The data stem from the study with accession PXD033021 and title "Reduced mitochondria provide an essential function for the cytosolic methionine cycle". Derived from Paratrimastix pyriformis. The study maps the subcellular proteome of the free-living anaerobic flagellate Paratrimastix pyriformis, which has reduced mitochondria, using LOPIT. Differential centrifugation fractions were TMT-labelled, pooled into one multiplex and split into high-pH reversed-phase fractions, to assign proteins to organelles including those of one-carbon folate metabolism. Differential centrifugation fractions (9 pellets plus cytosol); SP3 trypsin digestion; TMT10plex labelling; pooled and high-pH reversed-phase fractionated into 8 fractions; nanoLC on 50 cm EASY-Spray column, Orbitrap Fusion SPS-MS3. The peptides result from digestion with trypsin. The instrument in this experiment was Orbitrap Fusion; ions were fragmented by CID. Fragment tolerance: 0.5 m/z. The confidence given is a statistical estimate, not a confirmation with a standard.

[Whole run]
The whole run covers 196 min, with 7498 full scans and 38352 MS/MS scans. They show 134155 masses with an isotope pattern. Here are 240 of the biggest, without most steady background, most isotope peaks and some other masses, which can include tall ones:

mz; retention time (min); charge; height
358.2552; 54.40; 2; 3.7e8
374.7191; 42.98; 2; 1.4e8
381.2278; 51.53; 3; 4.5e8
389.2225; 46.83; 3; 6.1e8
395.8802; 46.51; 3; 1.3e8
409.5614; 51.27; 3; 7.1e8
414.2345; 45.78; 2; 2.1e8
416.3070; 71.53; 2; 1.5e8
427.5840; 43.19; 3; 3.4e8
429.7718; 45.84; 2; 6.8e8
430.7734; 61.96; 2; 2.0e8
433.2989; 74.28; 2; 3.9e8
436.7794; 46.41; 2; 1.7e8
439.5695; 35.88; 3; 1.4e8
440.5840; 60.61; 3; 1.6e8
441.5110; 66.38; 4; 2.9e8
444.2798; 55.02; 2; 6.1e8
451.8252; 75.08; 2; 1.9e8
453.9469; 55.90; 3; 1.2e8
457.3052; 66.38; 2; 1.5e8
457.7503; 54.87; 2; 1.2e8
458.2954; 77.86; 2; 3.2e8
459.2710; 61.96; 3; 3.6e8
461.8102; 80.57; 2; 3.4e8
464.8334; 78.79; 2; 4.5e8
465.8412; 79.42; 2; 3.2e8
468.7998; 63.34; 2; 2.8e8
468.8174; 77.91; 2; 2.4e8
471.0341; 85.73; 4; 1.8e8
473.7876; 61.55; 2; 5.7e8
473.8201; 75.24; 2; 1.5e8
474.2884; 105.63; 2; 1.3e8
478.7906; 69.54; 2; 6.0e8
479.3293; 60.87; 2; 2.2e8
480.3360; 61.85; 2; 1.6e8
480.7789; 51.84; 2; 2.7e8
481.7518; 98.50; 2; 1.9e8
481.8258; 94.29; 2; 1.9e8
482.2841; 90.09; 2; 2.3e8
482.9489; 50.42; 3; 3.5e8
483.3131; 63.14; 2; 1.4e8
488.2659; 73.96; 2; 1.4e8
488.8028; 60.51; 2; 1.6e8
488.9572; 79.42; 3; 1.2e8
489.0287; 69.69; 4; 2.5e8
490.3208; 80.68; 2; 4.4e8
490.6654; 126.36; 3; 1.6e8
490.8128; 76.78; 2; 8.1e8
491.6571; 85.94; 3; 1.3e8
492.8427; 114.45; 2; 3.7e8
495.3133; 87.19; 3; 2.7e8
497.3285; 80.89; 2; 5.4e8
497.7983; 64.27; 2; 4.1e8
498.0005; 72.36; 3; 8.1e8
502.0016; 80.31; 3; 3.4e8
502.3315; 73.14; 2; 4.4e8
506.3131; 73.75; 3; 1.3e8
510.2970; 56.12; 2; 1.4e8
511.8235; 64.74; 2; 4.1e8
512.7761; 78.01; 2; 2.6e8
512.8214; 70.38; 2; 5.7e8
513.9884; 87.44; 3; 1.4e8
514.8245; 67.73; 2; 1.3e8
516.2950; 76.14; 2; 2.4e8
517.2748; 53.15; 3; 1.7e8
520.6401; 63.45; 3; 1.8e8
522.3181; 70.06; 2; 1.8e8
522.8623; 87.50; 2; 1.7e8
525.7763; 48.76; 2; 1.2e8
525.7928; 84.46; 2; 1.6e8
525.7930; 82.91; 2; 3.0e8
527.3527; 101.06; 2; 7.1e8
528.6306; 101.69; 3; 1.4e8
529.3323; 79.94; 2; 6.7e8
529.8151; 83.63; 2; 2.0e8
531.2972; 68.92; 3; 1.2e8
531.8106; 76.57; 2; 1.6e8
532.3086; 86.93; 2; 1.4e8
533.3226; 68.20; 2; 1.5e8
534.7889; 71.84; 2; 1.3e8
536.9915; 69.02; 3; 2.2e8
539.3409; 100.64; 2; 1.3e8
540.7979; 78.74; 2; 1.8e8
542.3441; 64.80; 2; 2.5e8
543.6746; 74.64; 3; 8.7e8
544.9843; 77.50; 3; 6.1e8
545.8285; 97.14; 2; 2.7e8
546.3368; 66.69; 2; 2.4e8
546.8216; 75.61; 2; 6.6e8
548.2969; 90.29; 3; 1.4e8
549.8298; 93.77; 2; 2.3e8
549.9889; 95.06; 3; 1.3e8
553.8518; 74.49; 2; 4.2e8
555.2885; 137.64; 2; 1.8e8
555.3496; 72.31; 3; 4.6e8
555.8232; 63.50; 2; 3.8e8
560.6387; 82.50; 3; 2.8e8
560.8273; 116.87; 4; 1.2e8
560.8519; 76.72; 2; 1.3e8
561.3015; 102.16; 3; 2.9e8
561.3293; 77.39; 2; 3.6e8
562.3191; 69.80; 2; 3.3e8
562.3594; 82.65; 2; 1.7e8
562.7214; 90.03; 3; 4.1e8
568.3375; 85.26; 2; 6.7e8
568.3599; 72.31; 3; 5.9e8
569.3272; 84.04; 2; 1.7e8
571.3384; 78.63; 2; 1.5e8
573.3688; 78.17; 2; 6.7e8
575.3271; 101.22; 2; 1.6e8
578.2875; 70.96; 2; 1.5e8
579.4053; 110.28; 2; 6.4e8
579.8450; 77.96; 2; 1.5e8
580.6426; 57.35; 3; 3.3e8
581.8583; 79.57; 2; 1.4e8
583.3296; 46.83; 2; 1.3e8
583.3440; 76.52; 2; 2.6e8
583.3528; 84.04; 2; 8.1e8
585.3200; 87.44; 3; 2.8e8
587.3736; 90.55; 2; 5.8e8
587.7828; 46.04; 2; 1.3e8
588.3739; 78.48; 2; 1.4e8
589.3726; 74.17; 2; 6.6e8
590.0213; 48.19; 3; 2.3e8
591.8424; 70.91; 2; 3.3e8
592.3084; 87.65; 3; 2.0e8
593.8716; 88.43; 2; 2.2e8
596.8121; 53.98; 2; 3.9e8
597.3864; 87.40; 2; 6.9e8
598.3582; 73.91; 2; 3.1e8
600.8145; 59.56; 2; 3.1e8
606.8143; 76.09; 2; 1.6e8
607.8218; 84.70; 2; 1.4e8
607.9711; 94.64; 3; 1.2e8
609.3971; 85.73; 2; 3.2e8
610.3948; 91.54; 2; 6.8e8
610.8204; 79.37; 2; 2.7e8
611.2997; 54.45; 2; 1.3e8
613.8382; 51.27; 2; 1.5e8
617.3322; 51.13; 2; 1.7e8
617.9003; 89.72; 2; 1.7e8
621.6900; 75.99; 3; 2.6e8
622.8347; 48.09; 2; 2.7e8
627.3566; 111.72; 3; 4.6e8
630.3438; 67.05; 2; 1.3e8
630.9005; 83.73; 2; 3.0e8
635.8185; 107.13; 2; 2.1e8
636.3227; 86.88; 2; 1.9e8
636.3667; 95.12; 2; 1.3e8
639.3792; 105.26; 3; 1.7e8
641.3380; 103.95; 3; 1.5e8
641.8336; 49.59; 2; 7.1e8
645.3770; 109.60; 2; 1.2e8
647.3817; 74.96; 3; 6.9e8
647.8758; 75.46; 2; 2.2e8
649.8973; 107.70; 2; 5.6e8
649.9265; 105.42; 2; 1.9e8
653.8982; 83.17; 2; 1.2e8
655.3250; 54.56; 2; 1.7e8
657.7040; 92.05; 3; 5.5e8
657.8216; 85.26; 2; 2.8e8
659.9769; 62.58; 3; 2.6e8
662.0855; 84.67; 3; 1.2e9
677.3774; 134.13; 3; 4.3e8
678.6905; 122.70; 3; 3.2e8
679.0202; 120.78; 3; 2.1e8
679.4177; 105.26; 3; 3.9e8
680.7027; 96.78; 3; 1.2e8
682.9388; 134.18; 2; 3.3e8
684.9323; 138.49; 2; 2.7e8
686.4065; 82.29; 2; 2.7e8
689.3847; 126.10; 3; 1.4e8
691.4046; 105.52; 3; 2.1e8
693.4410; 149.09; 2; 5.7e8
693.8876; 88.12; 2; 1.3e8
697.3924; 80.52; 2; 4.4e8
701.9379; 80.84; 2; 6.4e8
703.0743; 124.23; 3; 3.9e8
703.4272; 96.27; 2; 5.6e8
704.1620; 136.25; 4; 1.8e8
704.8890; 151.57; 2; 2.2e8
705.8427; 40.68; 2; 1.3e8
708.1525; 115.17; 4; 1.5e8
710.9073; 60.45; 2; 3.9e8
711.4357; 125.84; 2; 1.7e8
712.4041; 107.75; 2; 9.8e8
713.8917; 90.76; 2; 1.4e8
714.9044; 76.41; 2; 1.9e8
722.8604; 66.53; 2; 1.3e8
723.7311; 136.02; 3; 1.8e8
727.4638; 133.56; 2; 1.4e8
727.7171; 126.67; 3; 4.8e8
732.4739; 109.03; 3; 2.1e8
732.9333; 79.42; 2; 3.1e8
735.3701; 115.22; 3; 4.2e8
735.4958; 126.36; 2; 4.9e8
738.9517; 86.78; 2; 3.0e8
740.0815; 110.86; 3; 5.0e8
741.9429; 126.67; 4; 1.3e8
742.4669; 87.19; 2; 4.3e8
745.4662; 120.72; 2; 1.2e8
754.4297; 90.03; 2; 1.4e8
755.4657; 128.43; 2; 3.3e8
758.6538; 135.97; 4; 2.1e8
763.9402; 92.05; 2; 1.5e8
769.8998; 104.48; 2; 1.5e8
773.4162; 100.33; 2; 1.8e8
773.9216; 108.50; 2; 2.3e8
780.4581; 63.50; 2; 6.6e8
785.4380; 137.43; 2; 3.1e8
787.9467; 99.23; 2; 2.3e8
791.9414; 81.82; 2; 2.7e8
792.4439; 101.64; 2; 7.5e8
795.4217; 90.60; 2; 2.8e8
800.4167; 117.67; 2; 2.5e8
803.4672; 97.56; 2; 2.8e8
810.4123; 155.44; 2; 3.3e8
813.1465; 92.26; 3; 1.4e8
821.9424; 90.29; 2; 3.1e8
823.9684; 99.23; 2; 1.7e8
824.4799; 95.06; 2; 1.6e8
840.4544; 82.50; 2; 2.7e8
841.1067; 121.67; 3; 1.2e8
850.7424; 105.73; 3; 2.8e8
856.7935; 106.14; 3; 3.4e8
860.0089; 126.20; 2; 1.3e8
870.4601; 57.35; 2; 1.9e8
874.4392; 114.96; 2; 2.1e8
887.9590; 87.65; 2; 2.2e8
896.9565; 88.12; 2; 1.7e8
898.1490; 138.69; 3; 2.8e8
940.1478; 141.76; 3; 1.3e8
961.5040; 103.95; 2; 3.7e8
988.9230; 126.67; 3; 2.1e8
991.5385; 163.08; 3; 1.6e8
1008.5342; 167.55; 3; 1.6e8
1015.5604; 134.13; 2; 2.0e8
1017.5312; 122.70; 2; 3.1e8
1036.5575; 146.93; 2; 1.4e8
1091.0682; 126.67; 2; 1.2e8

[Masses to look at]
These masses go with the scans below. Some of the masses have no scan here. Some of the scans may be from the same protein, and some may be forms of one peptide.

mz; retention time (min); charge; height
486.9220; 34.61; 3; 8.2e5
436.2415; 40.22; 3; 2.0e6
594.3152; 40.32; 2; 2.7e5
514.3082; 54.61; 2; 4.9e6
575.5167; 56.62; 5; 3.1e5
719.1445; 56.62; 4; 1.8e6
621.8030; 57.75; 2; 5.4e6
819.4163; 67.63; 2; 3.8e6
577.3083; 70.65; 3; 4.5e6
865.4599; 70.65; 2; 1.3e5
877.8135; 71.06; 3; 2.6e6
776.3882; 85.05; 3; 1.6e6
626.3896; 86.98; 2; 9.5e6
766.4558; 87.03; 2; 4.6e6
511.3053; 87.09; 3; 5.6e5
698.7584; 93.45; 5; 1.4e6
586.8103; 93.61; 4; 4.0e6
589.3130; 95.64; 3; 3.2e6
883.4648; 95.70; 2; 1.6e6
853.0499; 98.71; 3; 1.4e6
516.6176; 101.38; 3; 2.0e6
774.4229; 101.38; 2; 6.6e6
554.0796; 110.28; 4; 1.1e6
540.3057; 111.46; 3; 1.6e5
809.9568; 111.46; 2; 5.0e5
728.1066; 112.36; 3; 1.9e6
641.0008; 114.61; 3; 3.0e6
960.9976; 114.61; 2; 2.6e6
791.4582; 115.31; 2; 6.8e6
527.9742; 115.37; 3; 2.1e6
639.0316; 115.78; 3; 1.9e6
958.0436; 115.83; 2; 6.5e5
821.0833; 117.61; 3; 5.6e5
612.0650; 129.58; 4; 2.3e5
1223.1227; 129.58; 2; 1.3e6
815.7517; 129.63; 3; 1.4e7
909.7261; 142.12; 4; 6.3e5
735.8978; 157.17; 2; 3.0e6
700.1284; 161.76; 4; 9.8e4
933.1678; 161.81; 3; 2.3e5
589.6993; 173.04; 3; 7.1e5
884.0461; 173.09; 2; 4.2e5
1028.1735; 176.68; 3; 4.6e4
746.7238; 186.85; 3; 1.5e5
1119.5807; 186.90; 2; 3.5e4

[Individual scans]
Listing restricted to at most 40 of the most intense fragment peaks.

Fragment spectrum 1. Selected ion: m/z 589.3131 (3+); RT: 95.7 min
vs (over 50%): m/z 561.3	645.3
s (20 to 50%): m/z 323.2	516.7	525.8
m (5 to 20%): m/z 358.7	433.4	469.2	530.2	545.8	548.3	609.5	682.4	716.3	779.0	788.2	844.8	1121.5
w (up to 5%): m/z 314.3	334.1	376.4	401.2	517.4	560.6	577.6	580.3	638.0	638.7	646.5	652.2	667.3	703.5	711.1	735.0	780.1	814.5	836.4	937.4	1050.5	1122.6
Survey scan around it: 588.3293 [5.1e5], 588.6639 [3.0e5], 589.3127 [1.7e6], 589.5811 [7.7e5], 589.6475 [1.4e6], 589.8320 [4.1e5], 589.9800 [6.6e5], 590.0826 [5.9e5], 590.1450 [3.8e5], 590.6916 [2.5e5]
Labelled peaks: y2 (433.4); y3 (548.3); y4 (645.3); y4 2+ (323.2); y5 (716.3); y5 2+ (358.7); b5 (836.4); b6 (937.4); b6 2+ (469.2); b7 (1050.5); b7 2+ (525.8); b8 (1121.5); b8 2+ (561.3); b10 2+ (667.3); y3-H2O (530.2); b7-H2O 2+ (516.7); y4 isotope (646.5); b8 isotope (1122.6)
Top hit: (tmt)-DTVC(cam)MTLAPDGK(tmt), near certain, 99%
Source protein: WD40 repeat protein (PAPYR_3362, A0ABQ8UMF2)

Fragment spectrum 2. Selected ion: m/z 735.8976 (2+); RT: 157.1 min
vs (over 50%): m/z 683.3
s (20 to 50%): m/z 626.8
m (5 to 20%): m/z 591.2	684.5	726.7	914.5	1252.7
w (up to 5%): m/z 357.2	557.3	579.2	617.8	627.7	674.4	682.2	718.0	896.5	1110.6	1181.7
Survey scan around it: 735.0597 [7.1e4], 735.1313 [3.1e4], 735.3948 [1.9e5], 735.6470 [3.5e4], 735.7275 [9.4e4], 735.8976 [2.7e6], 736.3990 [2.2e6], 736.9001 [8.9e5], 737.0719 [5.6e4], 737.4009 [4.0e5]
Labelled peaks: no ion series assigned
Top hit: not identified

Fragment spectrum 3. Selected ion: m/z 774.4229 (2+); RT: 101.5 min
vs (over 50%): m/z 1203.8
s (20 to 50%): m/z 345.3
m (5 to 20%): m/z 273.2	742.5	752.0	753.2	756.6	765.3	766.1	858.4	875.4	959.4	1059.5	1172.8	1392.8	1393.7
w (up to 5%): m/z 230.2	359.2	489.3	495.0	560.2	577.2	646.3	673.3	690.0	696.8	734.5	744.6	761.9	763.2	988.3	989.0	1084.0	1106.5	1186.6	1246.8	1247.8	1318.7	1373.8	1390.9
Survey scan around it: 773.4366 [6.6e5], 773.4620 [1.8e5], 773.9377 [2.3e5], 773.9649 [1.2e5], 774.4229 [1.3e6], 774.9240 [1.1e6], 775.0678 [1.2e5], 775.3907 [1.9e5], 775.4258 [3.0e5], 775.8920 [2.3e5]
Labelled peaks: y4 (489.3); y5 (560.2); y8 (858.4); y9 (959.4); y10 (1106.5); y11 (1203.8); b1 (345.3); b6 (875.4); b7 (988.3); b8 (1059.5); b9 (1172.8); b11 (1373.8); y3-NH3 (359.2); y11-NH3 (1186.6); prec-H2O 2+ (765.3)
Top hit: (tmt)-DPFTGQLAINSR, near certain, 99%
Source protein: WD40 repeat protein (PAPYR_3362, A0ABQ8UMF2)

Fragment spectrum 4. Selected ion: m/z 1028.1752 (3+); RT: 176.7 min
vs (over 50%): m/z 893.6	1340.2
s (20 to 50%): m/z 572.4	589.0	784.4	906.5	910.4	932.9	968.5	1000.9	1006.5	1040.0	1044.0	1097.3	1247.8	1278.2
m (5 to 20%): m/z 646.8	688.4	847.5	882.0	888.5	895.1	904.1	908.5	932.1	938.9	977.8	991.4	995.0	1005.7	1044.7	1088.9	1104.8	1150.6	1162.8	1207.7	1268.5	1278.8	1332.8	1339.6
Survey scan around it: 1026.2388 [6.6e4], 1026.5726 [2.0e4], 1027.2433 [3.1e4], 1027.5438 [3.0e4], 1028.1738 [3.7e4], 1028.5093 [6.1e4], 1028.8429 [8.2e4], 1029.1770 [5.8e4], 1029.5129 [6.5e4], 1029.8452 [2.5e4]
Labelled peaks: y6 (688.4); y8 (906.5); y9 (1005.7); y10 (1104.8); y12 (1332.8); y17 2+ (910.4); y18 2+ (938.9); b4 (572.4); b6 (784.4); b8 (1044.7); b18 2+ (1040.0); y8-H2O (888.5); b9 or y22 2+ (1207.7)
Top hit: (tmt)-GADVPDPYYGGPQGFDLVVSMVEEGVR, very likely, 90%
Source protein: Low molecular weight phosphotyrosine protein phosphatase (PAPYR_1478, A0ABQ8URQ8)

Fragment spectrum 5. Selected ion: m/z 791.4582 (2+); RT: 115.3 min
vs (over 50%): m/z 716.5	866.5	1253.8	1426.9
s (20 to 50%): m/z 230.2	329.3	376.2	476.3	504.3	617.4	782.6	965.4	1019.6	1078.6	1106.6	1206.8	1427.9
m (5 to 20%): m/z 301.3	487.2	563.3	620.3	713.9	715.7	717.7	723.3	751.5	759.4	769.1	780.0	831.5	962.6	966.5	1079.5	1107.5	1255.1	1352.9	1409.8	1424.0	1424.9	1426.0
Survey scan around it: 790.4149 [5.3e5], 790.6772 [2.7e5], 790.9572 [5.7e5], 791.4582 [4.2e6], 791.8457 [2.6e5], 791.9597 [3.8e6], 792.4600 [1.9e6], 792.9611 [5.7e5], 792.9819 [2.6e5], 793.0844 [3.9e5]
Labelled peaks: y1 (376.2); y2 (504.3); y3 (617.4); y4 (716.5); y5 (831.5); y6 (962.6); y7 (1019.6); y8 (1106.6); y9 (1253.8); b1 (329.3); b2 (476.3); b3 (563.3); b4 (620.3); b5 (751.5); b6 (866.5); b7 (965.4); b8 (1078.6); b9 (1206.8); a1 (301.3); a5 (723.3); prec-H2O 2+ (782.6); y4 isotope (717.7); b7 isotope (966.5); b8 isotope (1079.5); y8 isotope (1107.5)
Top hit: (tmt)-VFSGMDVIQK(tmt), near certain, 99%
Source protein: peptidylprolyl isomerase (PAPYR_9065, A0ABQ8U966)

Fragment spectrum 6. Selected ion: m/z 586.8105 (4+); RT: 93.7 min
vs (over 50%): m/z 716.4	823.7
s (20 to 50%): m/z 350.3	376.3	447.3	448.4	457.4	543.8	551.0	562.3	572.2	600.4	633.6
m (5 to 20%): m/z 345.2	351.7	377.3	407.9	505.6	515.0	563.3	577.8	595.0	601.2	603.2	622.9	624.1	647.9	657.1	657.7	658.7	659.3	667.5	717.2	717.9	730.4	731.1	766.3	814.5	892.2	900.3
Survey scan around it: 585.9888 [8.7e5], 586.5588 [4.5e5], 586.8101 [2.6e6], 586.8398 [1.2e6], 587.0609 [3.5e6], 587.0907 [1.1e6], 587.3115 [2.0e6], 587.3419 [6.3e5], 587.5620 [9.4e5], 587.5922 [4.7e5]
Labelled peaks: y1 (376.3); y2 (562.3); y3 2+ (350.3); y4 (814.5); y4 2+ (407.9); y5 2+ (457.4); y6 2+ (515.0); y7 2+ (572.2); y8 2+ (622.9); y12 3+ (667.5); b1 (345.2); b2 2+ (351.7); b5 2+ (551.0); b7 2+ (659.3); b8 2+ (716.4); b9 2+ (766.3); b10 2+ (823.7); b11 2+ (892.2); y1 isotope (377.3); y2 isotope (563.3)
Top hit: (tmt)-DK(tmt)PWDTDDVDHWK(tmt), near certain, 99%
Source protein: KRR1 small subunit processome component (PAPYR_3684, A0ABQ8UPA3)

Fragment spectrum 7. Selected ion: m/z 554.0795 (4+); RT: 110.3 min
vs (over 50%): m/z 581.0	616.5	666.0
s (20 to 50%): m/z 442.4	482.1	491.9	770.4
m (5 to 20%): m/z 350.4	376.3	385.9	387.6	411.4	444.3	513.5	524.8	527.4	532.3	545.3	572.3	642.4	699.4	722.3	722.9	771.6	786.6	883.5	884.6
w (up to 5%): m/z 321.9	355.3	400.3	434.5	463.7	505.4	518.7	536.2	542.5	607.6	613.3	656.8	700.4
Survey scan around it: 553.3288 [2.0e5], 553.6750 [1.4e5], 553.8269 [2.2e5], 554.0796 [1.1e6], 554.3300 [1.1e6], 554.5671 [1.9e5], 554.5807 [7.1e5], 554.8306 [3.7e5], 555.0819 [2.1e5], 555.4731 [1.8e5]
Labelled peaks: y1 (376.3); y6 2+ (532.3); y7 2+ (581.0); y8 2+ (616.5); y8 3+ (411.4); y9 2+ (666.0); y9 3+ (444.3); y10 2+ (722.9); y10 3+ (482.1); y12 2+ (786.6); y12 3+ (524.8); b2 (400.3); b4 (642.4); b5 (699.4); b6 (770.4); b6 2+ (385.9); b7 (883.5); b7 2+ (442.4); b8 2+ (491.9); b9 2+ (527.4); y2 or b3 (513.5); b5 isotope (700.4); b6 isotope (771.6); b7 isotope (884.6)
Top hit: (tmt)-GLLEGALVAPHIWNHK(tmt), near certain, 99%
Source protein: Phospholipase B-like (PAPYR_3662, A0ABQ8UPQ3)

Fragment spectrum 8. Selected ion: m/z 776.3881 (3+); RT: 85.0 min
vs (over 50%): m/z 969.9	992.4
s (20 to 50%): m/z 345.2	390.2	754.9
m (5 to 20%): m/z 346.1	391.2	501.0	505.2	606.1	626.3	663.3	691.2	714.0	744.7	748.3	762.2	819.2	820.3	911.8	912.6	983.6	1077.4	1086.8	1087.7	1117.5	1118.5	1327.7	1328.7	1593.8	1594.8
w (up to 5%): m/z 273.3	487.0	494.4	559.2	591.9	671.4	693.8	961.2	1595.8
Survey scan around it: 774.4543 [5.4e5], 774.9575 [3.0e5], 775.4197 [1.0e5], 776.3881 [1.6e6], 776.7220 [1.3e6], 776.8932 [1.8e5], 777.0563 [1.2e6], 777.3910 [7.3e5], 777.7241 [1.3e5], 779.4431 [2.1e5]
Labelled peaks: y4 (390.2); y5 (505.2); y7 (691.2); y11 (1117.5); y11 2+ (559.2); y13 (1327.7); y19 2+ (992.4); b1 (345.2); b4 (626.3); b7 2+ (501.0); b12 2+ (754.9); b13 2+ (819.2); b15 2+ (911.8); b16 2+ (969.9); b19 2+ (1077.4); y4 isotope (391.2); y11 isotope (1118.5); y13 isotope (1328.7)
Top hit: (tmt)-DPALSMRPLPAEEGEDGTGR, very likely, 90%
Source protein: U3 small nucleolar RNA-associated protein 15 (PAPYR_1865, A0ABQ8UVH2)

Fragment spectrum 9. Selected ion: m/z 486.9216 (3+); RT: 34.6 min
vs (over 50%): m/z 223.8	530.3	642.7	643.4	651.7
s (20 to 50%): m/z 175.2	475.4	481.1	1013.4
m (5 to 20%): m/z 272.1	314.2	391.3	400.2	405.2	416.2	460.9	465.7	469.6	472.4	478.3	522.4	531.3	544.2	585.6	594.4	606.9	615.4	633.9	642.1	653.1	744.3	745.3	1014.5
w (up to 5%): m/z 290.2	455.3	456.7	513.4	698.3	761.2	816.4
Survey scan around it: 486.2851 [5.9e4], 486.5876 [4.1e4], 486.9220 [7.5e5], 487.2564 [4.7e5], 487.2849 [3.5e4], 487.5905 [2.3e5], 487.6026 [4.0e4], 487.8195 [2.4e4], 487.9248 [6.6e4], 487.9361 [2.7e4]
Labelled peaks: y1 (175.2); y2 (290.2); y3 2+ (223.8); y6 (761.2); y8 2+ (465.7); y9 2+ (522.4); b2 (416.2); b3 (530.3); b5 (698.3); b6 2+ (400.2); b8 (1013.4); b9 2+ (585.6); b10 2+ (642.7); y4-NH3 (544.2); y6-NH3 (744.3); b6-H2O 2+ (391.3); b10-H2O 2+ (633.9); prec-H2O 3+ (481.1); b3 isotope (531.3); y6-NH3 isotope (745.3); b8 isotope (1014.5)
Top hit: (tmt)-GENPATVDRDR, near certain, 99%
Source protein: Tubby protein (PAPYR_6549, A0ABQ8UF63)

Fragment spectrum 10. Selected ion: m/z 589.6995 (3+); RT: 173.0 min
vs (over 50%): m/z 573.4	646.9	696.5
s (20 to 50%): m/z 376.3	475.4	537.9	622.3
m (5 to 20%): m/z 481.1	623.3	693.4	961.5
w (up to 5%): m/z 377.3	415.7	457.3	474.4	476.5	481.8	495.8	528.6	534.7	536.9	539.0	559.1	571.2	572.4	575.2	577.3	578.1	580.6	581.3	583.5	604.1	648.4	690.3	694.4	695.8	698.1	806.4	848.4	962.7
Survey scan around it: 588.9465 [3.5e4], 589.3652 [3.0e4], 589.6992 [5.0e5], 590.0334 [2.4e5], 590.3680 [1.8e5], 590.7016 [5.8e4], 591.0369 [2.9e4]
Labelled peaks: y1 (376.3); y2 (475.4); y3 (622.3); y4 (693.4); b3 (577.3); b6 (848.4); b7 (961.5); b7 2+ (481.1); b8 2+ (537.9); b9 2+ (573.4); b10 2+ (646.9); b11 2+ (696.5); y2 isotope (476.5); y3 isotope (623.3); y4 isotope (694.4); b7 isotope (962.7)
Top hit: (tmt)-FAELTGLLAFVK(tmt), near certain, 99%
Source protein: Uncharacterized protein (PAPYR_8317, A0ABQ8UGH5)

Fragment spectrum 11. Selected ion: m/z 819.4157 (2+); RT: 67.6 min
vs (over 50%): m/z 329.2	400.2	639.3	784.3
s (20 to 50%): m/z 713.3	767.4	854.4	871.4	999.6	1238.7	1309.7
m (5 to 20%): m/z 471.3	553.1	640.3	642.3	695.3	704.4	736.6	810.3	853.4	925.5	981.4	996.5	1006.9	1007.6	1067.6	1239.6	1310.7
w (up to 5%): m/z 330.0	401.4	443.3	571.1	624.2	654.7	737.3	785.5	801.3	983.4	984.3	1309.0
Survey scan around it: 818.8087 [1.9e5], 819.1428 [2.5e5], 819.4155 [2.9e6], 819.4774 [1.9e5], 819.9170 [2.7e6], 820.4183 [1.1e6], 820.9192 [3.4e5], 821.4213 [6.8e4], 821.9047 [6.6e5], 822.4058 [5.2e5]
Labelled peaks: y3 (329.2); y4 (400.2); y5 (471.3); y7 (639.3); y8 (767.4); y9 (854.4); y10 (925.5); y11 (996.5); y12 (1067.6); y16 2+ (704.4); b6 (571.1); b7 (642.3); b8 (713.3); b9 (784.3); b10 (871.4); b11 (999.6); b14 (1238.7); b15 (1309.7); b6-H2O (553.1); b7-H2O (624.2); b8-H2O (695.3); b10-H2O (853.4); b11-H2O (981.4); prec-H2O 2+ (810.3); y4 isotope (401.4); y7 isotope (640.3); b9 isotope (785.5)
Top hit: (ac)-STPATAAAASQPAAAPGR, near certain, 99%
Source protein: Prefoldin subunit 3 (PAPYR_6203, A0ABQ8UH28)

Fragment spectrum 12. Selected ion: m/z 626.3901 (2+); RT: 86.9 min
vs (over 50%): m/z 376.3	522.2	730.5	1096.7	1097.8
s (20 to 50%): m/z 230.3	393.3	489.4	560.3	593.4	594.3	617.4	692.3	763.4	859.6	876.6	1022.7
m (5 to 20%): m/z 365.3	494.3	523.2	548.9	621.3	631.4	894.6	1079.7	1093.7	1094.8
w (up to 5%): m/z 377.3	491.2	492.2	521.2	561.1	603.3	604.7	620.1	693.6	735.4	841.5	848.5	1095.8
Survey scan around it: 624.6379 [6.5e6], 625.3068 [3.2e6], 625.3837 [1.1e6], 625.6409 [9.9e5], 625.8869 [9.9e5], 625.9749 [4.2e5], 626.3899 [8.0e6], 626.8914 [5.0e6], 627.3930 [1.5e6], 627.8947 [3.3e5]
Labelled peaks: y1 (376.3); y2 (489.4); y3 (560.3); y4 (631.4); y5 (730.5); y6 (859.6); b1 (393.3); b2 (522.2); b3 (621.3); b4 (692.3); b5 (763.4); b6 (876.6); y6-H2O (841.5); b3-H2O (603.3); a1 (365.3); a2 (494.3); a3 (593.4); a5 (735.4); a6 (848.5); prec-H2O 2+ (617.4); y1 isotope (377.3); b2 isotope (523.2)
Top hit: (tmt)-YEVAALK(tmt), near certain, 99%
Source protein: WD40 repeat protein (PAPYR_3362, A0ABQ8UMF2)

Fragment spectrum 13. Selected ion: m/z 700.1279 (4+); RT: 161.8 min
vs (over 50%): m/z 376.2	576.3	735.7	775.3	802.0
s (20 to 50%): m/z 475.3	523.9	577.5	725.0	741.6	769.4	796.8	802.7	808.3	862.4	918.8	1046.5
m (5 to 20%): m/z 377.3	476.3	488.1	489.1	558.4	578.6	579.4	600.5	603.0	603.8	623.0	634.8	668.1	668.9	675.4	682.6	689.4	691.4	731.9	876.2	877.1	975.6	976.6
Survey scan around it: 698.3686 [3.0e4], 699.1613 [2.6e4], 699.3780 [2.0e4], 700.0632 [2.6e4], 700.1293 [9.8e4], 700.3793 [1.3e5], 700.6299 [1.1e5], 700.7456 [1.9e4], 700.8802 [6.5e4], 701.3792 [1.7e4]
Labelled peaks: y1 (376.2); y2 (475.3); y3 (576.3); y4 (689.4); y10 2+ (675.4); y11 2+ (731.9); y12 2+ (796.8); b6 (862.4); b7 (975.6); b8 (1046.5); b8 2+ (523.9); b10 2+ (668.1); b11 2+ (725.0); y1 isotope (377.3); y2 isotope (476.3); y3 isotope (577.5); b7 isotope (976.6)
Top hit: (tmt)-ILGEYGIAC(cam)ELNC(cam)IEGSITVK(tmt), near certain, 99%
Source protein: KRR1 small subunit processome component (PAPYR_3684, A0ABQ8UPA3)

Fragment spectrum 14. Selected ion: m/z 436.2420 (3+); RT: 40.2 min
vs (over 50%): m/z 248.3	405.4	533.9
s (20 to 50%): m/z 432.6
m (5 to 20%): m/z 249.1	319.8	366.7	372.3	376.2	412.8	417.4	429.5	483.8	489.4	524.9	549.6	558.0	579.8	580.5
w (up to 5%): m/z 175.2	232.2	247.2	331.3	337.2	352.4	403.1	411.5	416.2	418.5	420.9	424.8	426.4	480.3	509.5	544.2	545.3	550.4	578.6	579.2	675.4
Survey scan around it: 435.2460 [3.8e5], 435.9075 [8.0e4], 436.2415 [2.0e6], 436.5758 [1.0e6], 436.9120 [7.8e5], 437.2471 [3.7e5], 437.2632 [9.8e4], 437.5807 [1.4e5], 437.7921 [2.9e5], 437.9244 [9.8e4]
Labelled peaks: no ion series assigned
Top hit: no peptide assigned

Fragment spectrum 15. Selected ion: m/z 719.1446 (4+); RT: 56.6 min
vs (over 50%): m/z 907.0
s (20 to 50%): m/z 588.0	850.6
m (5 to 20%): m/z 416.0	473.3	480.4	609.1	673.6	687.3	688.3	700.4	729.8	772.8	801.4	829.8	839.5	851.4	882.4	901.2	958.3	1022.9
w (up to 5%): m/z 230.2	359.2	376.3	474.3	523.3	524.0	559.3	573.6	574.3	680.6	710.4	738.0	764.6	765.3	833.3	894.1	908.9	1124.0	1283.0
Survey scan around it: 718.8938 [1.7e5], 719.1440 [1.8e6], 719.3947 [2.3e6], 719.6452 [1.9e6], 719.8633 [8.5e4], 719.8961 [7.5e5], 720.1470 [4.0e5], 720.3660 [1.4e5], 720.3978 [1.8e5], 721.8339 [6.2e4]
Labelled peaks: y1 (376.3); y2 (473.3); y3 2+ (416.0); y4 2+ (480.4); y7 2+ (609.1); y8 2+ (673.6); y9 2+ (738.0); y11 2+ (850.6); y14 3+ (772.8); y16 3+ (839.5); b3 (559.3); b5 2+ (523.3); b6 2+ (588.0); b8 2+ (700.4); b15 3+ (801.4); y2 isotope (474.3)
Top hit: (tmt)-EAEEK(tmt)EPQEEGAEEK(tmt)PK(tmt), near certain, 99%
Source protein: KRR1 small subunit processome component (PAPYR_3684, A0ABQ8UPA3)

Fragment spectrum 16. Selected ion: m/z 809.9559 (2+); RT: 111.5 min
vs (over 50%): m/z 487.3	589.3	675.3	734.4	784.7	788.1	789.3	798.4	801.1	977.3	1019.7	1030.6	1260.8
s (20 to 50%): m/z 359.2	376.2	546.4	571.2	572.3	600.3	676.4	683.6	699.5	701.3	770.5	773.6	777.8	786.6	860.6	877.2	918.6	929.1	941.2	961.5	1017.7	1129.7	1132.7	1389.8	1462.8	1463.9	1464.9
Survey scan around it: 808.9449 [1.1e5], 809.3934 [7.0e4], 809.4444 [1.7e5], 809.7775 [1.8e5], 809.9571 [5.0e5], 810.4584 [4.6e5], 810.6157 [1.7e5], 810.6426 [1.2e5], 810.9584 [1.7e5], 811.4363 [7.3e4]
Labelled peaks: y5 (589.3); y8 (918.6); y9 (1019.7); y10 (1132.7); y11 (1260.8); b2 (487.3); b3 (600.3); b4 (701.3); b7 (1030.6); b8 (1129.7); y5-H2O (571.2); a5 (786.6); y3 or b1 (359.2); prec-H2O 2+ (801.1)
Top hit: (tmt)-EQITISEVMIAR, very likely, 95%
Source protein: Prefoldin subunit 3 (PAPYR_6203, A0ABQ8UH28)

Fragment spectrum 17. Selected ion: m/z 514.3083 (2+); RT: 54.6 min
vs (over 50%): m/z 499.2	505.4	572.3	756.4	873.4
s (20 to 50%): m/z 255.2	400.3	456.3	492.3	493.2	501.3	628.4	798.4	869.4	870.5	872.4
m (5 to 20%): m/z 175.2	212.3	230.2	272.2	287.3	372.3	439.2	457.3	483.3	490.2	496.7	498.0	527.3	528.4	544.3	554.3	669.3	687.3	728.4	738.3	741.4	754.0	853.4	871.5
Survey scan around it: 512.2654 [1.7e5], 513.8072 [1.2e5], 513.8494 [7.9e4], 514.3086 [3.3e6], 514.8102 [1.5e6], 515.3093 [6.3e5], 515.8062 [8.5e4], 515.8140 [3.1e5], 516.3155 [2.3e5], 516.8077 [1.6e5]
Labelled peaks: y1 (175.2); y2 (272.2); y4 (456.3); y5 (527.3); y6 (628.4); y7 (741.4); b1 (287.3); b2 (400.3); b3 (501.3); b4 (572.3); b6 (756.4); b7 (853.4); y4-NH3 (439.2); b3-H2O (483.3); b4-H2O (554.3); a2 (372.3); a4 (544.3); a6 (728.4); y2-NH3 or y5-H2O 2+ (255.2); prec-H2O 2+ (505.4); y4 isotope (457.3)
Top hit: (tmt)-GLTAPSPR, near certain, 99%
Source protein: Uncharacterized protein (PAPYR_8317, A0ABQ8UGH5)

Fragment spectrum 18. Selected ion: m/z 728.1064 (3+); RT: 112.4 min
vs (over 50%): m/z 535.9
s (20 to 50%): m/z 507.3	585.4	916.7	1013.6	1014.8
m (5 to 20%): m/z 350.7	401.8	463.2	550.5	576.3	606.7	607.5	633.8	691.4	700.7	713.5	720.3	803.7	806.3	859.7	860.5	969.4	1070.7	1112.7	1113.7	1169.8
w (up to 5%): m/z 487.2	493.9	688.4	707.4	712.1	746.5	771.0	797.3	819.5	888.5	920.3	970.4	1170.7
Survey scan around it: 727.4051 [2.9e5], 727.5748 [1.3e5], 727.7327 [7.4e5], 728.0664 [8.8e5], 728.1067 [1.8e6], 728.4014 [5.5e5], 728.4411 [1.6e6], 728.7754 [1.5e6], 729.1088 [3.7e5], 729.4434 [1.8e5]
Labelled peaks: y7 (819.5); y8 (916.7); y9 (1013.6); y9 2+ (507.3); y10 (1112.7); b2 (700.7); b2 2+ (350.7); b6 (1070.7); b6 2+ (535.9); b7 (1169.8); b7 2+ (585.4); b13-H2O 2+ (888.5); b8 2+ or y12-H2O 2+ (633.8); y9 isotope (1014.8); y10 isotope (1113.7); b7 isotope (1170.7)
Top hit: (tmt)-LK(tmt)PTGDVPPVMVTLTR, near certain, 99%
Source protein: WD40 repeat protein (PAPYR_3362, A0ABQ8UMF2)

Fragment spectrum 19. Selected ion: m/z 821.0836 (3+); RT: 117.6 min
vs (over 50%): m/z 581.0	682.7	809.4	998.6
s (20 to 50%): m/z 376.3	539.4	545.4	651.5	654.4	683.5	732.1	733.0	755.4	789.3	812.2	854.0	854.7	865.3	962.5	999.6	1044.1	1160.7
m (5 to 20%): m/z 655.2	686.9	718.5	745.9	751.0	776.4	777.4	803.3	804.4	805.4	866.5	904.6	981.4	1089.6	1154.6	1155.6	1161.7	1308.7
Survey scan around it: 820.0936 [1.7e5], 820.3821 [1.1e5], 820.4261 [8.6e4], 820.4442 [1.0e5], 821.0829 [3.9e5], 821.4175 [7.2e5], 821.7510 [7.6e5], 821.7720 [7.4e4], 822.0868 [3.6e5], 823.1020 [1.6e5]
Labelled peaks: y1 (376.3); y2 (539.4); y3 (654.4); y4 (755.4); y6 (998.6); y8 (1154.6); y9 2+ (651.5); y10 2+ (686.9); y11 2+ (751.0); b4 (718.5); b7 (1089.6); b7 2+ (545.4); b8 (1160.7); b8 2+ (581.0); b10 2+ (682.7); b12 2+ (789.3); b13 2+ (854.0); b14 2+ (904.6); y6 isotope (999.6); y8 isotope (1155.6); b8 isotope (1161.7)
Top hit: (tmt)-M(ox)LDIDQQAFGVNETDYK(tmt), near certain, 99%
Source protein: DNA sliding clamp PCNA (PAPYR_299, A0ABQ8UY56)

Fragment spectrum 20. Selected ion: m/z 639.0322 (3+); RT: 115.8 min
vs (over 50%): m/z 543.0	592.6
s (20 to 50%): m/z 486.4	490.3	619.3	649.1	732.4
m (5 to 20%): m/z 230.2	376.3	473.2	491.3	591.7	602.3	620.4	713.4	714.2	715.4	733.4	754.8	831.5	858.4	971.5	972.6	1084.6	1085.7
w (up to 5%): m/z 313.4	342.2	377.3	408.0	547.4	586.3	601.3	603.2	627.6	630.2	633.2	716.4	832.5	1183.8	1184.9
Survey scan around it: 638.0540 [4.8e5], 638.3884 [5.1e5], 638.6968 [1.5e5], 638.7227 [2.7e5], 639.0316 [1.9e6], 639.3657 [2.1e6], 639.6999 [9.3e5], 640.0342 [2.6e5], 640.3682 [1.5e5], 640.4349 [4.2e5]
Labelled peaks: y1 (376.3); y2 (490.3); y3 (619.3); y4 (732.4); y5 (831.5); b6 (858.4); b7 (971.5); b7 2+ (486.4); b8 (1084.6); b8 2+ (543.0); b9 2+ (592.6); b10 2+ (649.1); b11 2+ (713.4); y3-H2O (601.3); y3-NH3 (602.3); y6 2+ or y2-NH3 (473.2); y1 isotope (377.3); y2 isotope (491.3); y3-NH3 isotope (603.2); y3 isotope (620.4); y4 isotope (733.4); y5 isotope (832.5); b7 isotope (972.6); b8 isotope (1085.7)
Top hit: (tmt)-ASEDPELIVLENK(tmt), near certain, 99%
Source protein: Tubby protein (PAPYR_6549, A0ABQ8UF63)

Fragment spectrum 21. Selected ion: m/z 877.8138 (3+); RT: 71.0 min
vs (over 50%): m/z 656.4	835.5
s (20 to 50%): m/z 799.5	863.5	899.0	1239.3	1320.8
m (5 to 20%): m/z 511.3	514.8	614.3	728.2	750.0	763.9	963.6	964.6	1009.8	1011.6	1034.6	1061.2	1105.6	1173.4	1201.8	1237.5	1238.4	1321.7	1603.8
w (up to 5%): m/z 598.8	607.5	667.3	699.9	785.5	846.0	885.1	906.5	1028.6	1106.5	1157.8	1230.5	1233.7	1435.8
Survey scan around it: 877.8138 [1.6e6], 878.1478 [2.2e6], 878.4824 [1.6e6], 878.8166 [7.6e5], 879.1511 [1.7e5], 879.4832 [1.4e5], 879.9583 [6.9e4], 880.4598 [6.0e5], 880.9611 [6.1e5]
Labelled peaks: y5 (511.3); y7 (667.3); y9 (835.5); y10 (906.5); y11 (963.6); y12 (1034.6); y13 (1105.6); y15 (1233.7); y16 (1320.8); y17 (1435.8); y19 (1603.8); y21 2+ (1009.8); y24 2+ (1173.4); b4 (614.3); b6 (1028.6); b6 2+ (514.8); b8 2+ (598.8); b9 2+ (656.4); b10 2+ (699.9); b12 2+ (763.9); b13 2+ (799.5); b15 2+ (863.5); b16 2+ (899.0); b20 2+ (1061.2); b19 2+ or b6-NH3 (1011.6); y11 isotope (964.6); y13 isotope (1106.5); y16 isotope (1321.7)
Top hit: (tmt)-GPTEGK(tmt)PADSGAAAGAPAGVPAAPR, near certain, 99%
Source protein: Uncharacterized protein (PAPYR_642, A0ABQ8V0N6)

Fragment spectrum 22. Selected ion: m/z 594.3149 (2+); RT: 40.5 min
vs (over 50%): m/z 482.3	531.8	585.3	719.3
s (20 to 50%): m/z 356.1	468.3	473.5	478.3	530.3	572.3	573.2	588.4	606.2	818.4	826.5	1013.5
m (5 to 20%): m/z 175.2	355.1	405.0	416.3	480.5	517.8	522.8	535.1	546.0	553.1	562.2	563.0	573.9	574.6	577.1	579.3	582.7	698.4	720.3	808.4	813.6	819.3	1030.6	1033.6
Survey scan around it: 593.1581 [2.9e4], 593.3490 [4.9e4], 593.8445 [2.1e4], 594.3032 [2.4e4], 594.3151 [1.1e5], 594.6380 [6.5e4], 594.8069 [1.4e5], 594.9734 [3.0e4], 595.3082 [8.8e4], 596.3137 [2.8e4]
Labelled peaks: y1 (175.2); b2 (416.3); b3 (530.3); b5 (698.4); b8 (1013.5); prec-H2O 2+ (585.3)
Top hit: (tmt)-GENPATVDR, toss-up, 40%
Source protein: Tubby protein (PAPYR_6549, A0ABQ8UF63), if the peptide is right

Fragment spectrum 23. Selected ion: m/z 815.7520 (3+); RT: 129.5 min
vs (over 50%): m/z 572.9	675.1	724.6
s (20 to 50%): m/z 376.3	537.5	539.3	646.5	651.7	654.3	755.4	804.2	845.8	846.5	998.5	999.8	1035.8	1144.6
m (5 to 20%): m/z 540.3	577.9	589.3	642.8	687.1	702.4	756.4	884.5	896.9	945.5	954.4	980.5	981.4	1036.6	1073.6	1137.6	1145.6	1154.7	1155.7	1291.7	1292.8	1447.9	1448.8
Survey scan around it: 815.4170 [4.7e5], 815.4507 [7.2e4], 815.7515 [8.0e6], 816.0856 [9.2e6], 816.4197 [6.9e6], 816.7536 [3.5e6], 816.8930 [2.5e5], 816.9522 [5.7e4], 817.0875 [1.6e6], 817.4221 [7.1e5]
Against scan 19, the neutral mass is about 15.99 Da lighter. Shared peaks include that scan's y1, y2, y3, y4, y6, y8, y9 2+ and y10 2+. Shifted by that mass, divided by the ion's charge: that scan's b4 to 702.4, b7 to 1073.6, b7 2+ to 537.5, b8 to 1144.6, b8 2+ to 572.9.
Labelled peaks: y1 (376.3); y2 (539.3); y3 (654.3); y4 (755.4); y5 (884.5); y6 (998.5); y8 (1154.7); y8 2+ (577.9); y9 2+ (651.7); y10 2+ (687.1); b3 (589.3); b4 (702.4); b6 (945.5); b7 (1073.6); b7 2+ (537.5); b8 (1144.6); b8 2+ (572.9); b9 (1291.7); b9 2+ (646.5); b10 2+ (675.1); b11 (1447.9); b11 2+ (724.6); b13 2+ (845.8); b14 2+ (896.9); b15 2+ (954.4); b16 2+ (1035.8); y6-H2O (980.5); y6-NH3 (981.4); y8-NH3 (1137.6); y9-NH3 2+ or y9-H2O 2+ (642.8); y2 isotope (540.3); y4 isotope (756.4); b8 isotope (1145.6); y8 isotope (1155.7); b9 isotope (1292.8); b11 isotope (1448.8)
Top hit: (tmt)-MLDIDQQAFGVNETDYK(tmt), near certain, 99%
Source protein: DNA sliding clamp PCNA (PAPYR_299, A0ABQ8UY56)

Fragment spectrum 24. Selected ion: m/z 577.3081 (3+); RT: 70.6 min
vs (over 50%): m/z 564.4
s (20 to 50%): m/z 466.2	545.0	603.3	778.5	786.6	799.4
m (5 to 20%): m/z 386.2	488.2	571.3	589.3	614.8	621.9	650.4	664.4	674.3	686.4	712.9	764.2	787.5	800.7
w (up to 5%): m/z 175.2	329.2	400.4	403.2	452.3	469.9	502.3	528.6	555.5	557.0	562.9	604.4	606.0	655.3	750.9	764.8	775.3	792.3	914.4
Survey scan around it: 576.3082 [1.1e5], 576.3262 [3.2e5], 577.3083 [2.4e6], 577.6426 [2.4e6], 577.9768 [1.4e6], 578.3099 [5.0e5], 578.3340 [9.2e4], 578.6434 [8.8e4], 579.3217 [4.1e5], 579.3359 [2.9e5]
Labelled peaks: y1 (175.2); y3 (403.2); y4 (502.3); y5 (589.3); y7 (799.4); y7 2+ (400.4); y10 2+ (564.4); y11 2+ (621.9); y12 2+ (686.4); b2 (488.2); b3 (603.3); b4 (674.3); b5 (775.3); b6 2+ (466.2); b9 2+ (614.8); b10 2+ (664.4); b11 2+ (712.9); b12 2+ (778.5); y3-NH3 (386.2); b6-NH3 (914.4); b10-H2O 2+ (655.3); b3 isotope (604.4)
Top hit: (tmt)-EEDATRPLSVPMR, near certain, 99%
Source protein: Sam50 (M4QSX0)

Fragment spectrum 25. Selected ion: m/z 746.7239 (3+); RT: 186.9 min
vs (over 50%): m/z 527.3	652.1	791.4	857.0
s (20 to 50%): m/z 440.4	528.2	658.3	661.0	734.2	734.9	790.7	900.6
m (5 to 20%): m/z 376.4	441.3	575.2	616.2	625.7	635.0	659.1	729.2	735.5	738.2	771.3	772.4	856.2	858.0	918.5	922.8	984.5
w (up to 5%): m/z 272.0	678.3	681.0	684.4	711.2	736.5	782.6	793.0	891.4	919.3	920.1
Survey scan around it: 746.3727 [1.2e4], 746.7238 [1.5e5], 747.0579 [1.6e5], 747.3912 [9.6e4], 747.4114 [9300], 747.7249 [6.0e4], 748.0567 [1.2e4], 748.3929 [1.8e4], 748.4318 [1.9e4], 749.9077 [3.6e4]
Labelled peaks: y2 (272.0); y4 (440.4); y5 (527.3); y6 (658.3); y7 (771.3); y8 (918.5); b9 2+ (625.7); b10 2+ (661.0); b11 2+ (734.2); b12 2+ (790.7); b13 2+ (856.2); b16 2+ (984.5); b9-H2O 2+ (616.2); b10-H2O 2+ (652.1); y4 isotope (441.3); y5 isotope (528.2); y6 isotope (659.1); y7 isotope (772.4); y8 isotope (919.3)
Top hit: (tmt)-MVLDLTDMTAFLMSPAPR, very likely, 90%
Source protein: Tubby protein (PAPYR_6549, A0ABQ8UF63)

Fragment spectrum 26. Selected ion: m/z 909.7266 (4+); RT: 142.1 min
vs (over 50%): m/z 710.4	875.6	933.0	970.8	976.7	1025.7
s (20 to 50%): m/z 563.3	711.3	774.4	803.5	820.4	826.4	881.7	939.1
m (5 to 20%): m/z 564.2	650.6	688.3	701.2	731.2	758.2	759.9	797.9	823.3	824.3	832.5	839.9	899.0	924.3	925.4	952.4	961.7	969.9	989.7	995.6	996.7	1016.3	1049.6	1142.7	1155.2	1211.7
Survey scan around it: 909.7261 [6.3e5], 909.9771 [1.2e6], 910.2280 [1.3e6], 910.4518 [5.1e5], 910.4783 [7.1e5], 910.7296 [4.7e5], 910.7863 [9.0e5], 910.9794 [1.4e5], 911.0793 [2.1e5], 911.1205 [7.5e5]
Labelled peaks: y4 (563.3); y5 (710.4); y6 (823.3); y7 (924.3); y8 (995.6); y9 (1142.7); y16 2+ (969.9); b8 2+ (701.2); b9 2+ (758.2); b13 3+ (650.6); b14 3+ (688.3); b15 3+ (731.2); y10-H2O (1211.7); y4 isotope (564.2); y5 isotope (711.3); y6 isotope (824.3); y7 isotope (925.4)
Top hit: (tmt)-VEPFK(tmt)PEDNPSHLLEESSFATLFPQYR, near certain, 98%
Source protein: KRR1 small subunit processome component (PAPYR_3684, A0ABQ8UPA3)

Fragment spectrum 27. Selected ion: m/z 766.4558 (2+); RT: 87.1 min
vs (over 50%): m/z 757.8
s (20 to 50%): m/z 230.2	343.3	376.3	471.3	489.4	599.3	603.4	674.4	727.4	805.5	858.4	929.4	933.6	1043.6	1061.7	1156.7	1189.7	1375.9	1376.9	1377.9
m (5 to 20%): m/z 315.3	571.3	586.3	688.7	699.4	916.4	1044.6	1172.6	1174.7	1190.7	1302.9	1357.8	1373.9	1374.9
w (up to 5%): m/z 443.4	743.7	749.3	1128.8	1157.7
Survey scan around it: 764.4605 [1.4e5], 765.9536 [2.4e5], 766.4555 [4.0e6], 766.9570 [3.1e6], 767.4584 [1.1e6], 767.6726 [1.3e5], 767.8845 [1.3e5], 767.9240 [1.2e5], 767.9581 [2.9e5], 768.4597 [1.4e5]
Labelled peaks: y1 (376.3); y2 (489.4); y3 (603.4); y4 (674.4); y5 (805.5); y6 (933.6); y7 (1061.7); y8 (1189.7); b1 (343.3); b2 (471.3); b3 (599.3); b4 (727.4); b5 (858.4); b6 (929.4); b7 (1043.6); b8 (1156.7); y3-NH3 (586.3); y6-NH3 (916.4); y8-NH3 (1172.6); a1 (315.3); a2 (443.4); a3 (571.3); a4 (699.4); a8 (1128.8); prec-H2O 2+ (757.8); b7 isotope (1044.6); b8 isotope (1157.7); y8 isotope (1190.7)
Top hit: (tmt)-LQQQMANLK(tmt), near certain, 99%
Source protein: Prefoldin subunit 3 (PAPYR_6203, A0ABQ8UH28)

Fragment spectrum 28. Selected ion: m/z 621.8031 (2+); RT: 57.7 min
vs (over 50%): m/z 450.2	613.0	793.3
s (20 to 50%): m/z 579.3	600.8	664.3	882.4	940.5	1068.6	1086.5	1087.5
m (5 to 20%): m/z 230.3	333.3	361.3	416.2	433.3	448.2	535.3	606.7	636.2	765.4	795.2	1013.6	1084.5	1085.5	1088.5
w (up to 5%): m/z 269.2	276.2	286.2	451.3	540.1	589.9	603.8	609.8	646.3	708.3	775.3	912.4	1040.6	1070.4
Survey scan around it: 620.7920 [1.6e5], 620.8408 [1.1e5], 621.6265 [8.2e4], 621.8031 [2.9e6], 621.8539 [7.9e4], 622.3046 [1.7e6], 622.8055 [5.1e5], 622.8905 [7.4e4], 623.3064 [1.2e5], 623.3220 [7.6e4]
Labelled peaks: y3 (450.2); y4 (579.3); y5 (708.3); y6 (795.2); y7 (882.4); b1 (361.3); b2 (448.2); b3 (535.3); b4 (664.3); b5 (793.3); b6 (940.5); b7 (1068.6); y2-NH3 (286.2); b4-H2O (646.3); b5-H2O (775.3); a1 (333.3); a4 (636.2); a5 (765.4); a6 (912.4); a7 (1040.6); prec-H2O 2+ (613.0); y3 isotope (451.3)
Top hit: (tmt)-MSSEEFQR, near certain, 99%
Source protein: DNA sliding clamp PCNA (PAPYR_299, A0ABQ8UY56)

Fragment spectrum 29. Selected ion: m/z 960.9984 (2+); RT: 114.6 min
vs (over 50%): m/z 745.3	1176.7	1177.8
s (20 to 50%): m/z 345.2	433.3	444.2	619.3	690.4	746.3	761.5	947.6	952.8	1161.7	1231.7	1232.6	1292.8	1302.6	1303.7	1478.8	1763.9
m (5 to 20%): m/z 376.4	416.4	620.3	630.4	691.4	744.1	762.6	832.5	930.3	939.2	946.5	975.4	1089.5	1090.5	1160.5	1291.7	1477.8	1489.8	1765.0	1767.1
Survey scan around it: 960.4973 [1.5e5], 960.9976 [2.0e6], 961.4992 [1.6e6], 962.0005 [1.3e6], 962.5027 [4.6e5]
Labelled peaks: y1 (376.4); y2 (433.3); y3 (619.3); y4 (690.4); y5 (761.5); y6 (832.5); y7 (946.5); y9 (1176.7); y10 (1291.7); y11 (1477.8); b1 (345.2); b2 (444.2); b3 (630.4); b4 (745.3); b6 (975.4); b7 (1089.5); b8 (1160.5); b9 (1231.7); b10 (1302.6); a2 or y2-NH3 (416.4); prec-NH3 2+ (952.8); y3 isotope (620.3); y4 isotope (691.4); b4 isotope (746.3); y5 isotope (762.6)
Top hit: (tmt)-DVWDTENAAAWGK(tmt), near certain, 99%
Source protein: Phospholipase B-like (PAPYR_3662, A0ABQ8UPQ3)

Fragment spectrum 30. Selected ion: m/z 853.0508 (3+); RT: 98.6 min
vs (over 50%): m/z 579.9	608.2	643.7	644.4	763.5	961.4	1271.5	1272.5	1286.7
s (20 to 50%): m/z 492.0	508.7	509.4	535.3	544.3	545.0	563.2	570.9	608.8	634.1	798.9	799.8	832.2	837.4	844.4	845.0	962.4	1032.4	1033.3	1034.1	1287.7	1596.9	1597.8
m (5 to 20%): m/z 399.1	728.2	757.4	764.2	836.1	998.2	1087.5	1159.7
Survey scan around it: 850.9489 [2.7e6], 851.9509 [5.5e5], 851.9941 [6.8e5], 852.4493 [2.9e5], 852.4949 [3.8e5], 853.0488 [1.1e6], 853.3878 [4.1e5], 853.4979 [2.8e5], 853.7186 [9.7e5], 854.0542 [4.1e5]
Labelled peaks: y5 (492.0); y6 (563.2); y7 (634.1); y10 (961.4); y11 (1032.4); y14 (1271.5); b9 (1087.5); b10 2+ (579.9); b12 (1286.7); b14 2+ (728.2); b16 (1596.9); b16 2+ (798.9); b20 2+ (998.2); b15 2+ or y8 (763.5); y14 isotope (1272.5); b12 isotope (1287.7); b16 isotope (1597.8)
Top hit: (tmt)-IDDEEGAGAAGAPAAAPTEAAGGDDE, very likely, 90%
Source protein: DNA sliding clamp PCNA (PAPYR_299, A0ABQ8UY56)

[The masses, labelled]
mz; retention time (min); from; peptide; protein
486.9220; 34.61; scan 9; (tmt)-GENPATVDRDR; Tubby protein (A0ABQ8UF63)
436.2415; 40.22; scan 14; unlabelled; -
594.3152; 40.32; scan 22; (tmt)-GENPATVDR (only a guess); Tubby protein (A0ABQ8UF63), if the peptide is right
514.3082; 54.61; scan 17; (tmt)-GLTAPSPR; Uncharacterized protein (A0ABQ8UGH5)
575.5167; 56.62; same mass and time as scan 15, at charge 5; (tmt)-EAEEK(tmt)EPQEEGAEEK(tmt)PK(tmt); KRR1 small subunit processome component (A0ABQ8UPA3)
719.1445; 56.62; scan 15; (tmt)-EAEEK(tmt)EPQEEGAEEK(tmt)PK(tmt); KRR1 small subunit processome component (A0ABQ8UPA3)
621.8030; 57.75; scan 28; (tmt)-MSSEEFQR; DNA sliding clamp PCNA (A0ABQ8UY56)
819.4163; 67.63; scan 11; (ac)-STPATAAAASQPAAAPGR; Prefoldin subunit 3 (A0ABQ8UH28)
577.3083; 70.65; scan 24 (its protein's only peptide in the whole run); (tmt)-EEDATRPLSVPMR; Sam50 (M4QSX0) (rests on one peptide)
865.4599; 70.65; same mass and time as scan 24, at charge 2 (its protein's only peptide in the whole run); (tmt)-EEDATRPLSVPMR; Sam50 (M4QSX0) (rests on one peptide)
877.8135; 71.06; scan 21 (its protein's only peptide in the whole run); (tmt)-GPTEGK(tmt)PADSGAAAGAPAGVPAAPR; Uncharacterized protein (A0ABQ8V0N6) (rests on one peptide)
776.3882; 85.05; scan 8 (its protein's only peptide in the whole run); (tmt)-DPALSMRPLPAEEGEDGTGR; U3 small nucleolar RNA-associated protein 15 (A0ABQ8UVH2) (rests on one peptide)
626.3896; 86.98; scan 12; (tmt)-YEVAALK(tmt); WD40 repeat protein (A0ABQ8UMF2)
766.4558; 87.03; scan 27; (tmt)-LQQQMANLK(tmt); Prefoldin subunit 3 (A0ABQ8UH28)
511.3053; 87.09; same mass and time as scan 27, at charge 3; (tmt)-LQQQMANLK(tmt); Prefoldin subunit 3 (A0ABQ8UH28)
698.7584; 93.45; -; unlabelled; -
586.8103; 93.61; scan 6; (tmt)-DK(tmt)PWDTDDVDHWK(tmt); KRR1 small subunit processome component (A0ABQ8UPA3)
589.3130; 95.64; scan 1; (tmt)-DTVC(cam)MTLAPDGK(tmt); WD40 repeat protein (A0ABQ8UMF2)
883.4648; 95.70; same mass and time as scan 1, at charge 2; (tmt)-DTVC(cam)MTLAPDGK(tmt); WD40 repeat protein (A0ABQ8UMF2)
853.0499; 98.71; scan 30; (tmt)-IDDEEGAGAAGAPAAAPTEAAGGDDE; DNA sliding clamp PCNA (A0ABQ8UY56)
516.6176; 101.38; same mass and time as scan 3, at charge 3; (tmt)-DPFTGQLAINSR; WD40 repeat protein (A0ABQ8UMF2)
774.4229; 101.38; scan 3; (tmt)-DPFTGQLAINSR; WD40 repeat protein (A0ABQ8UMF2)
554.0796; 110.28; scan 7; (tmt)-GLLEGALVAPHIWNHK(tmt); Phospholipase B-like (A0ABQ8UPQ3)
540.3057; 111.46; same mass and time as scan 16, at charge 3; (tmt)-EQITISEVMIAR; Prefoldin subunit 3 (A0ABQ8UH28)
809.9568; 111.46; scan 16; (tmt)-EQITISEVMIAR; Prefoldin subunit 3 (A0ABQ8UH28)
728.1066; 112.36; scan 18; (tmt)-LK(tmt)PTGDVPPVMVTLTR; WD40 repeat protein (A0ABQ8UMF2)
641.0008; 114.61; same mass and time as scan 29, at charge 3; (tmt)-DVWDTENAAAWGK(tmt); Phospholipase B-like (A0ABQ8UPQ3)
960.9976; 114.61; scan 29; (tmt)-DVWDTENAAAWGK(tmt); Phospholipase B-like (A0ABQ8UPQ3)
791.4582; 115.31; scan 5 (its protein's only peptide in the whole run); (tmt)-VFSGMDVIQK(tmt); peptidylprolyl isomerase (A0ABQ8U966) (rests on one peptide)
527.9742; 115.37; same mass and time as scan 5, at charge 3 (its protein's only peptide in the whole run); (tmt)-VFSGMDVIQK(tmt); peptidylprolyl isomerase (A0ABQ8U966) (rests on one peptide)
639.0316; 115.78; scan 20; (tmt)-ASEDPELIVLENK(tmt); Tubby protein (A0ABQ8UF63)
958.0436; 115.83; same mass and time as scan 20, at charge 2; (tmt)-ASEDPELIVLENK(tmt); Tubby protein (A0ABQ8UF63)
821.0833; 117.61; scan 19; (tmt)-M(ox)LDIDQQAFGVNETDYK(tmt); DNA sliding clamp PCNA (A0ABQ8UY56)
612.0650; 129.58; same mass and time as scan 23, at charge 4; (tmt)-MLDIDQQAFGVNETDYK(tmt); DNA sliding clamp PCNA (A0ABQ8UY56)
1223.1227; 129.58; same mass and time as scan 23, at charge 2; (tmt)-MLDIDQQAFGVNETDYK(tmt); DNA sliding clamp PCNA (A0ABQ8UY56)
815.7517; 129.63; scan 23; (tmt)-MLDIDQQAFGVNETDYK(tmt); DNA sliding clamp PCNA (A0ABQ8UY56)
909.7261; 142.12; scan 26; (tmt)-VEPFK(tmt)PEDNPSHLLEESSFATLFPQYR; KRR1 small subunit processome component (A0ABQ8UPA3)
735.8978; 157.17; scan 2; unlabelled; -
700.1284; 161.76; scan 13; (tmt)-ILGEYGIAC(cam)ELNC(cam)IEGSITVK(tmt); KRR1 small subunit processome component (A0ABQ8UPA3)
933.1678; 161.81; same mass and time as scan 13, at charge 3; (tmt)-ILGEYGIAC(cam)ELNC(cam)IEGSITVK(tmt); KRR1 small subunit processome component (A0ABQ8UPA3)
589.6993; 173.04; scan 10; (tmt)-FAELTGLLAFVK(tmt); Uncharacterized protein (A0ABQ8UGH5)
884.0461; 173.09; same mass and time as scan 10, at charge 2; (tmt)-FAELTGLLAFVK(tmt); Uncharacterized protein (A0ABQ8UGH5)
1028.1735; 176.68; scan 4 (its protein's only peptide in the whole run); (tmt)-GADVPDPYYGGPQGFDLVVSMVEEGVR; Low molecular weight phosphotyrosine protein phosphatase (A0ABQ8URQ8) (rests on one peptide)
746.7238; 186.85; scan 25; (tmt)-MVLDLTDMTAFLMSPAPR; Tubby protein (A0ABQ8UF63)
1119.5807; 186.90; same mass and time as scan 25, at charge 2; (tmt)-MVLDLTDMTAFLMSPAPR; Tubby protein (A0ABQ8UF63)

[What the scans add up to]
- Scans 1, 3, 12 and 18: 4 peptides of WD40 repeat protein (PAPYR_3362, A0ABQ8UMF2). These scans cover residues 148-159, 350-356, 369-380 and 424-439 of its 486 residues.
- Scans 6, 13, 15 and 26: 4 peptides of KRR1 small subunit processome component (PAPYR_3684, A0ABQ8UPA3). These scans cover residues 5-21, 28-67 and 81-101 of its 406 residues.
- Scans 7 and 29: 2 peptides of Phospholipase B-like (PAPYR_3662, A0ABQ8UPQ3). These scans cover residues 35-47 and 78-93 of its 608 residues.
- Scans 9, 20 and 25: 3 peptides of Tubby protein (PAPYR_6549, A0ABQ8UF63). These scans cover residues 143-160, 238-248 and 302-314 of its 391 residues. Scan 22 may belong here too.
- Scans 10 and 17: 2 peptides of Uncharacterized protein (PAPYR_8317, A0ABQ8UGH5). These scans cover residues 84-103 of its 200 residues.
- Scans 11, 16 and 27: 3 peptides of Prefoldin subunit 3 (PAPYR_6203, A0ABQ8UH28). These scans cover residues 2-19, 65-73 and 165-176 of its 206 residues.
- Scans 19, 23, 28 and 30: 3 peptides of DNA sliding clamp PCNA (PAPYR_299, A0ABQ8UY56). These scans cover residues 118-134, 139-146 and 255-280 of its 280 residues.